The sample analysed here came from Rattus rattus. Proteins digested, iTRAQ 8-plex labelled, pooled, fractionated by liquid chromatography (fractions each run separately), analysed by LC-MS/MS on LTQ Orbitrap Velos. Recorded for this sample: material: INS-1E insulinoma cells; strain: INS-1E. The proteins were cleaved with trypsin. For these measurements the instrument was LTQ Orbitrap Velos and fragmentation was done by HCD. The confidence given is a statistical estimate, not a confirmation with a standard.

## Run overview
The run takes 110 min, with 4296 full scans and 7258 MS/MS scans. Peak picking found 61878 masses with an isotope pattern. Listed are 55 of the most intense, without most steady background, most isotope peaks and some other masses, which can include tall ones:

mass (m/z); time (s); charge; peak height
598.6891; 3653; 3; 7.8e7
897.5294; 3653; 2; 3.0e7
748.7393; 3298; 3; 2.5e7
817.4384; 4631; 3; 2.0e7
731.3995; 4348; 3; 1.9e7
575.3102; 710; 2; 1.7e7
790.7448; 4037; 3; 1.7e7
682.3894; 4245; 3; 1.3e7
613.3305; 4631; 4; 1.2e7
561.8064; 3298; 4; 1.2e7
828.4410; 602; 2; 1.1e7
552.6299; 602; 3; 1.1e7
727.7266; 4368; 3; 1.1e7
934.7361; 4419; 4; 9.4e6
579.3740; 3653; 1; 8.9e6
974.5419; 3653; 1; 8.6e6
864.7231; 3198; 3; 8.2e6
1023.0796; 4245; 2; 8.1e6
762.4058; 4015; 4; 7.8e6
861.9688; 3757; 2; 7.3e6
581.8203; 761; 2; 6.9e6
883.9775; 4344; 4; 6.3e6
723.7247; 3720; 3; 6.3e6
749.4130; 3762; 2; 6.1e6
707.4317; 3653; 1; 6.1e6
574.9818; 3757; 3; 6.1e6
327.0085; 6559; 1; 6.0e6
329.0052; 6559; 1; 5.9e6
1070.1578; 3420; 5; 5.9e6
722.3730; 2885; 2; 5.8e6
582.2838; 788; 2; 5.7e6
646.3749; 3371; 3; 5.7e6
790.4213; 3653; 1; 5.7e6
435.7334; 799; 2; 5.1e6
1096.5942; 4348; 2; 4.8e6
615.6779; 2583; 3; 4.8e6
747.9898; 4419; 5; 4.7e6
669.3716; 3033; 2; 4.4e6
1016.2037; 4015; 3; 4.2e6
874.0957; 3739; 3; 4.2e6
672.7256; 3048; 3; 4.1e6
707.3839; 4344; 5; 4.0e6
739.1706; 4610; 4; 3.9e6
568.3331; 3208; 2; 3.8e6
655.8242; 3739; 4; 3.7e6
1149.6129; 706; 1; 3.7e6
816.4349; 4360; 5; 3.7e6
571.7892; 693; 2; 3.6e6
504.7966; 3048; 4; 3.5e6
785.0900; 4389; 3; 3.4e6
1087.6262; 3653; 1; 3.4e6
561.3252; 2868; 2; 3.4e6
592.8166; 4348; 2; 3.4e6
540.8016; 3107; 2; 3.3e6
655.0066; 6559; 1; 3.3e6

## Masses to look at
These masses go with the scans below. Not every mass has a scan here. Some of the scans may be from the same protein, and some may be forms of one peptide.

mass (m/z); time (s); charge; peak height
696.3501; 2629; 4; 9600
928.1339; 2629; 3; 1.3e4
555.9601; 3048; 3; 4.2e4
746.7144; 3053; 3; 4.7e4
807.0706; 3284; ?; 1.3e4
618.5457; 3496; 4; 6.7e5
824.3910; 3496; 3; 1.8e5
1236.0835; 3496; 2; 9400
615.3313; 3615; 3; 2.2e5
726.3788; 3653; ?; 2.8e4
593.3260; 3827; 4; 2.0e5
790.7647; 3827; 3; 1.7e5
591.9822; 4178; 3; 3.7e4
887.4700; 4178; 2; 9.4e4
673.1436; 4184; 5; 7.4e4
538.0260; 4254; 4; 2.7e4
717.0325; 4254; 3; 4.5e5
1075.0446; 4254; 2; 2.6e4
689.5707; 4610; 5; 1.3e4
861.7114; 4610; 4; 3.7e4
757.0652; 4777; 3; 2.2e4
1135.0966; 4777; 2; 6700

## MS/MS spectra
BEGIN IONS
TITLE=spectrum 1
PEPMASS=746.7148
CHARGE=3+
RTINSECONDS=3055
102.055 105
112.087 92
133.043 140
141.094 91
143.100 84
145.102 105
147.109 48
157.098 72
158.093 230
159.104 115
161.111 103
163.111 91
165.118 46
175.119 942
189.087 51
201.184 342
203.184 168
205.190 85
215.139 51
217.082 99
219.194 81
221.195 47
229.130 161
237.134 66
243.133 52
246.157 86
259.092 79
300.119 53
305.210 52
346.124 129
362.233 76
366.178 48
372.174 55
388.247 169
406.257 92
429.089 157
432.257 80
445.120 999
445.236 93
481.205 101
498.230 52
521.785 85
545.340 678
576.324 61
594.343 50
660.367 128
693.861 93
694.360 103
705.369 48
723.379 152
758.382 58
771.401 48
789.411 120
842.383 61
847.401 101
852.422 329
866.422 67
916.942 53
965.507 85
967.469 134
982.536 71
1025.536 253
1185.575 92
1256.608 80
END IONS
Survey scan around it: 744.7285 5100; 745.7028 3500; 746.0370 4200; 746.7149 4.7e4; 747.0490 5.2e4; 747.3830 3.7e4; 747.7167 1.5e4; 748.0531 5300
Ions assigned: 102.055 = immonium E, 112.087 = immonium R-NH3, 133.043 = immonium C(cam), 158.093 = y1-NH3, 175.119 = y1, 189.087 = internal-TS, 215.139 = internal-EL-CO, 217.082 = internal-SE, 229.130 = y2-NH3, 243.133 = internal-EL, 246.157 = y2, 259.092 = internal-EE, 305.210 = tag ion, 346.124 = internal-SEE, 372.174 = internal-EEL, 406.257 = b1, 432.257 = y4, 498.230 = internal-PRED, 521.785 = y9++, 545.340 = y5, 576.324 = b3-H2O, 594.343 = b3, 660.367 = y6, 693.861 = y12++, 694.360 = y12++ M+1, 705.369 = b4-H2O, 723.379 = b4, 758.382 = y13++, 771.401 = y7-H2O, 789.411 = y7, 847.401 = b12++, 852.422 = b5, 866.422 = y15++, 916.942 = y16++, 965.507 = b6, 1025.536 = y9-NH3, 1185.575 = y10-NH3, 1256.608 = y11-NH3
Putative peptide: (itraq8)-TTSEELAC(cam)PREDLSVAR (very high)

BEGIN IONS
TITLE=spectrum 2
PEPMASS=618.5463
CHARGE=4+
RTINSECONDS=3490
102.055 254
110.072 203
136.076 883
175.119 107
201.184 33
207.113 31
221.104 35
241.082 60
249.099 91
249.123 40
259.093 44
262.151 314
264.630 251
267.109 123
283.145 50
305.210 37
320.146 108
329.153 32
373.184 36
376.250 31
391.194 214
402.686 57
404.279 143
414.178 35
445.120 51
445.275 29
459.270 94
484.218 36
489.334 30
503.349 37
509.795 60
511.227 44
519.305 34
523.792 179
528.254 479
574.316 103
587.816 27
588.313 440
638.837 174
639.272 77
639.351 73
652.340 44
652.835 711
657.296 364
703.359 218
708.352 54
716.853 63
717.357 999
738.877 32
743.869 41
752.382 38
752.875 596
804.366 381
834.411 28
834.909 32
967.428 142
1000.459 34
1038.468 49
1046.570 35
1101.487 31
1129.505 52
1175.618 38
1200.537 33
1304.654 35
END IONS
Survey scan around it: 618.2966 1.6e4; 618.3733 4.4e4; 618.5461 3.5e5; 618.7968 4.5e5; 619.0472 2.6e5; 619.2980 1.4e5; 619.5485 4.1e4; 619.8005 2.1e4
Ions assigned: 102.055 = immonium E, 110.072 = immonium H, 136.076 = immonium Y, 175.119 = y1, 241.082 = internal-EE-H2O, 249.099 = internal-EH-H2O, 259.093 = internal-EE, 262.151 = y2, 264.630 = y4++, 267.109 = internal-EH, 305.210 = tag ion, 320.146 = y5-H2O++, 329.153 = y5++, 373.184 = y3-H2O, 391.194 = y3, 402.686 = y6++, 404.279 = b1, 414.178 = internal-FEH, 459.270 = b5++, 484.218 = y7++, 503.349 = b2, 511.227 = y4-NH3, 523.792 = b6++, 528.254 = y4, 588.313 = b7++, 652.835 = b8++, 657.296 = y5, 708.352 = b9-H2O++, 717.357 = b9++, 743.869 = b10-H2O++, 752.875 = b10++, 804.366 = y6, 834.411 = b11++, 834.909 = b11++ M+1, 967.428 = y7, 1038.468 = y8, 1046.570 = b6, 1175.618 = b7, 1304.654 = b8
Putative peptide: (itraq8)-VVREEEEEEAYFEHESR (very high)

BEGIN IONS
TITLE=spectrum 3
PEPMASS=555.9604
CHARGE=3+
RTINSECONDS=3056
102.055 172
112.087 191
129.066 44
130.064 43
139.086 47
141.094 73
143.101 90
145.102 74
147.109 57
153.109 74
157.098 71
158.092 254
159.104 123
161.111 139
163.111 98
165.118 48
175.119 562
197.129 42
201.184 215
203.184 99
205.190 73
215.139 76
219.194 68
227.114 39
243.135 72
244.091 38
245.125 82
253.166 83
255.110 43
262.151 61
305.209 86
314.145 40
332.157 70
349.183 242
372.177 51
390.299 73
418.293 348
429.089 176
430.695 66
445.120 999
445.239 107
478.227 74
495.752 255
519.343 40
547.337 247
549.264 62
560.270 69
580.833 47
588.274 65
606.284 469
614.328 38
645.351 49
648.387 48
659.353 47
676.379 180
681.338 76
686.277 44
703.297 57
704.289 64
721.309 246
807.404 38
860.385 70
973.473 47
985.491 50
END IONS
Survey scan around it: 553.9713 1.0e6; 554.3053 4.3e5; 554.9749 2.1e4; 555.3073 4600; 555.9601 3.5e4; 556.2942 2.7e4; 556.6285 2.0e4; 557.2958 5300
Ions assigned: 102.055 = immonium E, 112.087 = immonium R-NH3, 129.066 = internal-GA, 158.092 = y1-NH3, 175.119 = y1, 215.139 = internal-EL-CO, 243.135 = internal-EL, 244.091 = internal-DGA, 245.125 = y2-NH3, 262.151 = y2, 305.209 = tag ion, 332.157 = y3-NH3, 349.183 = y3, 372.177 = internal-EEL, 390.299 = a1, 418.293 = b1, 430.695 = y8-NH3++, 478.227 = y4, 495.752 = y9++, 519.343 = a2, 547.337 = b2, 549.264 = y5, 560.270 = y10++, 588.274 = y6-H2O, 606.284 = y6, 648.387 = a3, 659.353 = b9++, 676.379 = b3, 703.297 = y7-H2O, 704.289 = y7-NH3, 721.309 = y7, 860.385 = y8-NH3, 973.473 = y9-NH3
Putative peptide: (itraq8)-LEELRDGAESSR (very high)

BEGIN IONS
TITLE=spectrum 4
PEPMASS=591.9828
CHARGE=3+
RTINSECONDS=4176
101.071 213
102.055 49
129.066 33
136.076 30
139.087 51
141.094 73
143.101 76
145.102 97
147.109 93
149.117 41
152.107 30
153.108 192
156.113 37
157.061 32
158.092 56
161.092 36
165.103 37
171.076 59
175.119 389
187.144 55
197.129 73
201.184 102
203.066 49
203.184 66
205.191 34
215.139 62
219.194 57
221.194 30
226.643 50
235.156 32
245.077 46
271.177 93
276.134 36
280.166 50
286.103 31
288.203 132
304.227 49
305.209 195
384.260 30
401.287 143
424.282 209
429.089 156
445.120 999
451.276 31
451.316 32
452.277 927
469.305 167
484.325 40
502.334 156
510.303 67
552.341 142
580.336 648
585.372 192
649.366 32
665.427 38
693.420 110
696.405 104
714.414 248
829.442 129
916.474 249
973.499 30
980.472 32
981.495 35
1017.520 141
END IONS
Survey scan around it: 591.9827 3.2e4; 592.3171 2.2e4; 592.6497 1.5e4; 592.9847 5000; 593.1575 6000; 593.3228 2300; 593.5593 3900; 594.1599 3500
Ions assigned: 101.071 = immonium Q, 102.055 = immonium E, 158.092 = y1-NH3, 175.119 = y1, 271.177 = y2-NH3, 288.203 = y2, 305.209 = tag ion, 384.260 = y3-NH3, 401.287 = y3, 424.282 = a1, 452.277 = b1, 484.325 = y4-H2O, 502.334 = y4, 552.341 = a2, 580.336 = b2, 585.372 = y5-CH4SO, 649.366 = y5, 665.427 = a3, 693.420 = b3, 714.414 = y6-CH4SO, 829.442 = y7-CH4SO, 916.474 = y8-CH4SO, 980.472 = y8, 1017.520 = y9-CH4SO
Putative peptide: (itraq8)-FQLTSDEM(ox)TLLR (very high)

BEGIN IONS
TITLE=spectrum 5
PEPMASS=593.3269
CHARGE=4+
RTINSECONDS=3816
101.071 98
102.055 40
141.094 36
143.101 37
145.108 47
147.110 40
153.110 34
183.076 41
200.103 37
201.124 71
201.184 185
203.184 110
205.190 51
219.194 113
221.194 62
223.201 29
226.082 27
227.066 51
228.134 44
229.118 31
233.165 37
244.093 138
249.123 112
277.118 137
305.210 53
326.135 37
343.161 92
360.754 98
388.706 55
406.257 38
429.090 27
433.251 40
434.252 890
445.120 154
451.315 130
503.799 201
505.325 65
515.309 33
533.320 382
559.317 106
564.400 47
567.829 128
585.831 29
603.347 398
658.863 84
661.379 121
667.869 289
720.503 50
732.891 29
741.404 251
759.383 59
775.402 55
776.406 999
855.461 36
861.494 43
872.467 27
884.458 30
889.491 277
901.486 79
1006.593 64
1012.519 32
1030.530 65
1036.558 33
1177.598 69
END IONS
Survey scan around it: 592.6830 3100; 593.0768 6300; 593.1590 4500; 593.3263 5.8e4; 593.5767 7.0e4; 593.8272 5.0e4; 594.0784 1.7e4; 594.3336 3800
Ions assigned: 101.071 = immonium Q, 102.055 = immonium E, 200.103 = internal-AQ, 201.124 = internal-DL-CO, 228.134 = internal-VQ, 229.118 = internal-DL, 244.093 = internal-QD, 249.123 = internal-FE-CO, 277.118 = internal-FE, 305.210 = tag ion, 343.161 = internal-VQD, 360.754 = y3++, 406.257 = a1, 434.252 = b1, 451.315 = y1, 503.799 = y6++, 505.325 = a2, 515.309 = b2-H2O, 533.320 = b2, 559.317 = y7-NH3++, 564.400 = y2, 567.829 = y7++, 603.347 = y8++, 658.863 = y9-H2O++, 661.379 = b3, 667.869 = y9++, 720.503 = y3, 732.891 = y10-NH3++, 741.404 = y10++, 759.383 = b4-NH3, 776.406 = b4, 855.461 = y12++, 861.494 = a5, 872.467 = b5-NH3, 889.491 = b5, 1006.593 = y6, 1036.558 = b6
Putative peptide: (itraq8)-EVQDLFEAQGNDRLK(itraq8) (very high)

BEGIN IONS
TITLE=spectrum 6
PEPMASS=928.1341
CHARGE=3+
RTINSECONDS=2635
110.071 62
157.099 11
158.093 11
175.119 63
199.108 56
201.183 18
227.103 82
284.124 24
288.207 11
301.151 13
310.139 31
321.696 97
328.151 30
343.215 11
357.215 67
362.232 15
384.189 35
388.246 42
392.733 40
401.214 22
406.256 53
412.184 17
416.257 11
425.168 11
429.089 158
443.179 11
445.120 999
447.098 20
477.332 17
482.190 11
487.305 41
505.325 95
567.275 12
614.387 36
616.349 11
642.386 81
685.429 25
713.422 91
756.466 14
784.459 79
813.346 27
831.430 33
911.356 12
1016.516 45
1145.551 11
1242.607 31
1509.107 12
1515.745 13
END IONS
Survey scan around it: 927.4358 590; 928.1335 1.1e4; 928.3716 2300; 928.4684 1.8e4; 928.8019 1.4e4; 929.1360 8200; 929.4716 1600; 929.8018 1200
Ions assigned: 110.071 = immonium H, 158.093 = y1-NH3, 175.119 = y1, 284.124 = internal-PEG, 288.207 = y2, 310.139 = internal-PET-H2O, 321.696 = b3++, 328.151 = internal-PET, 357.215 = b4++, 392.733 = b5++, 406.256 = b1, 412.184 = internal-PEGQ, 416.257 = y3, 443.179 = internal-PETN(deam), 477.332 = a2, 487.305 = y4, 505.325 = b2, 614.387 = a3, 616.349 = y5, 642.386 = b3, 685.429 = a4, 713.422 = b4, 756.466 = a5, 784.459 = b5, 831.430 = y7, 1016.516 = y9, 1145.551 = y10, 1242.607 = y11
Putative peptide: (itraq8)-TVHAAPETN(deam)GIGSPEGQSQEAQLR (high)

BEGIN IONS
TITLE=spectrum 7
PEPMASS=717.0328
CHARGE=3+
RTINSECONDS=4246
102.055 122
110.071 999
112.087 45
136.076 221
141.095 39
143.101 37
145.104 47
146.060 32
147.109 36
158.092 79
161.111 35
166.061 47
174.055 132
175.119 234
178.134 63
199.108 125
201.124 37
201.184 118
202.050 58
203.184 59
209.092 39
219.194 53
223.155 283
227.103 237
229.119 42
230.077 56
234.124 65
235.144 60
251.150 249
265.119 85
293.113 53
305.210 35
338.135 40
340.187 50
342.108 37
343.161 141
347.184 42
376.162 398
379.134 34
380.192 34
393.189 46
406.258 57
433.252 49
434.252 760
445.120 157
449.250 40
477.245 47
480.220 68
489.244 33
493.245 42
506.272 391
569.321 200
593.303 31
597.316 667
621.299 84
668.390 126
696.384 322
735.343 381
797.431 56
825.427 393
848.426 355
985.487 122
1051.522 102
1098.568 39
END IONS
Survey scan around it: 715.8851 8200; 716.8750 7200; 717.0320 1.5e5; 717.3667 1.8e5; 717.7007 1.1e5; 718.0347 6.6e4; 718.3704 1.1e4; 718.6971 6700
Ions assigned: 102.055 = immonium E, 110.071 = immonium H, 112.087 = immonium R-NH3, 136.076 = immonium Y, 158.092 = y1-NH3, 175.119 = y1, 199.108 = internal-EP-CO, 201.124 = internal-VE-CO, 209.092 = internal-EP-H2O, 223.155 = internal-LH-CO, 227.103 = internal-EP, 229.119 = internal-VE, 230.077 = internal-ND, 251.150 = internal-LH, 305.210 = tag ion, 340.187 = internal-PEL, 343.161 = internal-IND, 376.162 = y2-NH3, 380.192 = internal-ELH, 393.189 = y2, 406.258 = a1, 434.252 = b1, 477.245 = internal-PELH, 480.220 = internal-HIND, 489.244 = y3-NH3, 493.245 = y7++, 506.272 = y3, 569.321 = a2, 597.316 = b2, 621.299 = y4, 668.390 = a3, 696.384 = b3, 735.343 = y5, 797.431 = a4, 825.427 = b4, 848.426 = y6, 985.487 = y7, 1051.522 = b6, 1098.568 = y8
Putative peptide: (itraq8)-EYVEPELHINDLW(diox)R (high)

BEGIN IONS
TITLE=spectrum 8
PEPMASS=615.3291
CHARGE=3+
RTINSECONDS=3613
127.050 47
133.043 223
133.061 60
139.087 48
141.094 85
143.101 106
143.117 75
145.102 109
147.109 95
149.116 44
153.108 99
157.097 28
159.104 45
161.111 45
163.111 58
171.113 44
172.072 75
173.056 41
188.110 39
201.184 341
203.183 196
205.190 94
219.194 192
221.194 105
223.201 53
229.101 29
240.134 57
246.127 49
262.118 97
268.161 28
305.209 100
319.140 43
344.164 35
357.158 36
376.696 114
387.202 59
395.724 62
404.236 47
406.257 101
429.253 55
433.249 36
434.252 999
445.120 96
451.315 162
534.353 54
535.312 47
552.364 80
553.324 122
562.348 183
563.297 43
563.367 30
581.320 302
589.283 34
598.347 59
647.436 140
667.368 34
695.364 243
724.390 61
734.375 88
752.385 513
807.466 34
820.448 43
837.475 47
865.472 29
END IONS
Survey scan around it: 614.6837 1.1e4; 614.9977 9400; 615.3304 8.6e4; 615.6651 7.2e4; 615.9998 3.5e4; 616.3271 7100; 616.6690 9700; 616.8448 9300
Ions assigned: no assignments
Putative peptide: no confident match

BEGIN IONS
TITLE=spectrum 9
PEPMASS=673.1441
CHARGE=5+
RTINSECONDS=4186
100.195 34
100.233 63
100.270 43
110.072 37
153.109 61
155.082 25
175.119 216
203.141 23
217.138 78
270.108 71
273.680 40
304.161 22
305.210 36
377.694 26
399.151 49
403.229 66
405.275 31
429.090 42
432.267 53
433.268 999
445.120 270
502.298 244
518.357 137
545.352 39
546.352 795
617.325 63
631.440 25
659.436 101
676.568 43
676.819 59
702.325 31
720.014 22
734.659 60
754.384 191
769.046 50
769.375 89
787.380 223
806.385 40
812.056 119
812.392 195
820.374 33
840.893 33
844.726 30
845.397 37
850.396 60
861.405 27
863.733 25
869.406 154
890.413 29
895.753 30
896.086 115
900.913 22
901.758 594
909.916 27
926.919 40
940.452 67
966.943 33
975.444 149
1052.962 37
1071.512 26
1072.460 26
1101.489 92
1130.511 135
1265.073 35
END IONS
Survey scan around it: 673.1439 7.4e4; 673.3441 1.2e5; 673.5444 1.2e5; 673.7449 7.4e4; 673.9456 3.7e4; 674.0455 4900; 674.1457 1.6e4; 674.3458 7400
Ions assigned: 110.072 = immonium H, 155.082 = internal-PG, 175.119 = y1, 270.108 = internal-PGD, 304.161 = y2, 305.210 = tag ion, 377.694 = y6++, 399.151 = internal-PGDE, 403.229 = y3, 405.275 = a1, 433.268 = b1, 502.298 = y4, 518.357 = a2, 546.352 = b2, 617.325 = y5, 631.440 = a3, 659.436 = b3, 702.325 = y11++, 720.014 = y18+++, 754.384 = y6, 769.046 = y19+++, 769.375 = y19+++ M+1, 787.380 = y13++, 812.056 = y20+++, 812.392 = y20+++ M+1, 850.396 = y21+++, 869.406 = y7, 900.913 = y15-NH3++, 901.758 = y23+++, 940.452 = y8
Putative peptide: (itraq8)-QLIPGDEFALREDGLFC(cam)RADHDVVER (very high)

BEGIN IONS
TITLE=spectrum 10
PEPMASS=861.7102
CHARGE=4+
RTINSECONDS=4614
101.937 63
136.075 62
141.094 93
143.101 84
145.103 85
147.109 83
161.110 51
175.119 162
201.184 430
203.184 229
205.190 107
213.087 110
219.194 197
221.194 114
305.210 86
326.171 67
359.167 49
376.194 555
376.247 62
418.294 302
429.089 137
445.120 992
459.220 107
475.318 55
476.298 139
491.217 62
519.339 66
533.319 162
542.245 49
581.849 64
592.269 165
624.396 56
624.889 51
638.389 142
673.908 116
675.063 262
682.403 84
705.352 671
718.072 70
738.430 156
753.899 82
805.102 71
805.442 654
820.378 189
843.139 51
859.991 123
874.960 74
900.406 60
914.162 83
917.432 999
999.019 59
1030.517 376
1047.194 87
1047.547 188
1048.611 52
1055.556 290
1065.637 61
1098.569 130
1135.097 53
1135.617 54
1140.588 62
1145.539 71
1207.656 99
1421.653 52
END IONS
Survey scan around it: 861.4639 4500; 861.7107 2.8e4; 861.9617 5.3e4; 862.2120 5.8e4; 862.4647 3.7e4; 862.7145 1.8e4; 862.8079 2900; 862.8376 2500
Ions assigned: 136.075 = immonium Y, 175.119 = y1, 213.087 = internal-PD, 305.210 = tag ion, 326.171 = internal-DIP, 359.167 = y3-NH3, 376.194 = y3, 418.294 = b1, 459.220 = y8++, 476.298 = b5++, 491.217 = y4, 519.339 = b2, 533.319 = b6++, 542.245 = internal-PDLTD, 581.849 = b7++, 592.269 = y5, 638.389 = b8++, 673.908 = b9++, 675.063 = b12+++, 682.403 = b3, 705.352 = y6, 718.072 = b13+++, 738.430 = b10++, 805.442 = b15+++, 820.378 = y7, 843.139 = b16+++, 900.406 = y8-NH3, 917.432 = y8, 1030.517 = y9, 1048.611 = b6-NH3, 1065.637 = b6, 1145.539 = y10, 1207.656 = b15++, 1421.653 = y12
Putative peptide: (itraq8)-LTYLRNPLAEK(itraq8)DEFDIPDLTDNSR (very high)

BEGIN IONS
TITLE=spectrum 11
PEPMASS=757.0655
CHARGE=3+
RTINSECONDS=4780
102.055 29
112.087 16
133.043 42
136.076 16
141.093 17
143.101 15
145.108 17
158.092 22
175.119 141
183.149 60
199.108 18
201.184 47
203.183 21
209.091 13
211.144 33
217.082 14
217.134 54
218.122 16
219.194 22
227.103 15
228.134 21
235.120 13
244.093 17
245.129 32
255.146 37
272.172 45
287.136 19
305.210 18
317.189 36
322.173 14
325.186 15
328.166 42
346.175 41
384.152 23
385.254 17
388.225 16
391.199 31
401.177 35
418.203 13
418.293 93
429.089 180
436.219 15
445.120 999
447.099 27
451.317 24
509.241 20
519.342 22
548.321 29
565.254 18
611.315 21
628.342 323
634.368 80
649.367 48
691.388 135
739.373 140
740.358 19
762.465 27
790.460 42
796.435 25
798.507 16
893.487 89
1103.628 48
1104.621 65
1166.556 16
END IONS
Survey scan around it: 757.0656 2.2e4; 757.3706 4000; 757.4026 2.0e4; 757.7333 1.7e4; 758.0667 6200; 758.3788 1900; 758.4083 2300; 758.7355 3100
Ions assigned: 102.055 = immonium E, 112.087 = immonium R-NH3, 133.043 = immonium C(cam), 136.076 = immonium Y, 158.092 = y1-NH3, 175.119 = y1, 255.146 = y2-NH3, 272.172 = y2, 305.210 = tag ion, 325.186 = y5++, 328.166 = internal-PFT-H2O, 346.175 = internal-PFT, 385.254 = y3, 418.293 = b1, 509.241 = internal-PFTY, 519.342 = b2, 548.321 = y4, 634.368 = b3, 649.367 = y5, 691.388 = b4, 740.358 = y12++, 762.465 = a5, 790.460 = b5, 796.435 = y6, 893.487 = y7, 1103.628 = y9, 1104.621 = y9 M+1, 1166.556 = b8
Putative peptide: (itraq8)-LTDGVC(cam)SEPLPFTYLPR (very high)

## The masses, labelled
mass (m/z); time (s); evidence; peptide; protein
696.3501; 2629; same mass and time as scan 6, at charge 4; (itraq8)-TVHAAPETN(deam)GIGSPEGQSQEAQLR; Cdc42bpg
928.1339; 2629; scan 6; (itraq8)-TVHAAPETN(deam)GIGSPEGQSQEAQLR; Cdc42bpg
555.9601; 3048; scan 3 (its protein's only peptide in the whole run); (itraq8)-LEELRDGAESSR; Arfgef3 (rests on one peptide)
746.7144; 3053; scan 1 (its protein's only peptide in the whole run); (itraq8)-TTSEELAC(cam)PREDLSVAR; Xpo6 (rests on one peptide)
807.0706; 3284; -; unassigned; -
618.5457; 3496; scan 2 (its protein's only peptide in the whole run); (itraq8)-VVREEEEEEAYFEHESR; Pnma2 (rests on one peptide)
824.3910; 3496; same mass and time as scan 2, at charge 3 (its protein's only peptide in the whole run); (itraq8)-VVREEEEEEAYFEHESR; Pnma2 (rests on one peptide)
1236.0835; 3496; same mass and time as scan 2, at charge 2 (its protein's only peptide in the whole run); (itraq8)-VVREEEEEEAYFEHESR; Pnma2 (rests on one peptide)
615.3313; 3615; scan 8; unassigned; -
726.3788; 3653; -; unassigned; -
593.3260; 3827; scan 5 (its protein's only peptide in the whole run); (itraq8)-EVQDLFEAQGNDRLK(itraq8); Unc45a (rests on one peptide)
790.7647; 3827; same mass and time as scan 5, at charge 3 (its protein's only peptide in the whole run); (itraq8)-EVQDLFEAQGNDRLK(itraq8); Unc45a (rests on one peptide)
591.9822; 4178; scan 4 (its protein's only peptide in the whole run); (itraq8)-FQLTSDEM(ox)TLLR; Cog6 (rests on one peptide)
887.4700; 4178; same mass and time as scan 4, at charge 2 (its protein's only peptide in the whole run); (itraq8)-FQLTSDEM(ox)TLLR; Cog6 (rests on one peptide)
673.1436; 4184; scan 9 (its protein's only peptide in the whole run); (itraq8)-QLIPGDEFALREDGLFC(cam)RADHDVVER; Isl1 (rests on one peptide)
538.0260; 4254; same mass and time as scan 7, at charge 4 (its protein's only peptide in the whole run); (itraq8)-EYVEPELHINDLW(diox)R; Supt6h (rests on one peptide)
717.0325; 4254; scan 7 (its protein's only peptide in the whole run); (itraq8)-EYVEPELHINDLW(diox)R; Supt6h (rests on one peptide)
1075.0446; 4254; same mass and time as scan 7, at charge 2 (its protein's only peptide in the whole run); (itraq8)-EYVEPELHINDLW(diox)R; Supt6h (rests on one peptide)
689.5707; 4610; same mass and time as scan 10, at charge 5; (itraq8)-LTYLRNPLAEK(itraq8)DEFDIPDLTDNSR; Cdc42bpg
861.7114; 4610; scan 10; (itraq8)-LTYLRNPLAEK(itraq8)DEFDIPDLTDNSR; Cdc42bpg
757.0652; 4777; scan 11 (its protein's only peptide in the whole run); (itraq8)-LTDGVC(cam)SEPLPFTYLPR; Relb (rests on one peptide)
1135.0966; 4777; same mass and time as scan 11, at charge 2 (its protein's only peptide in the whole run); (itraq8)-LTDGVC(cam)SEPLPFTYLPR; Relb (rests on one peptide)

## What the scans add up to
- Scans 6 and 10: 2 peptides of non-specific serine/threonine protein kinase (Cdc42bpg, D3Z837, Rattus norvegicus). These scans cover residues 592-615 and 1381-1404 of its 1557 residues.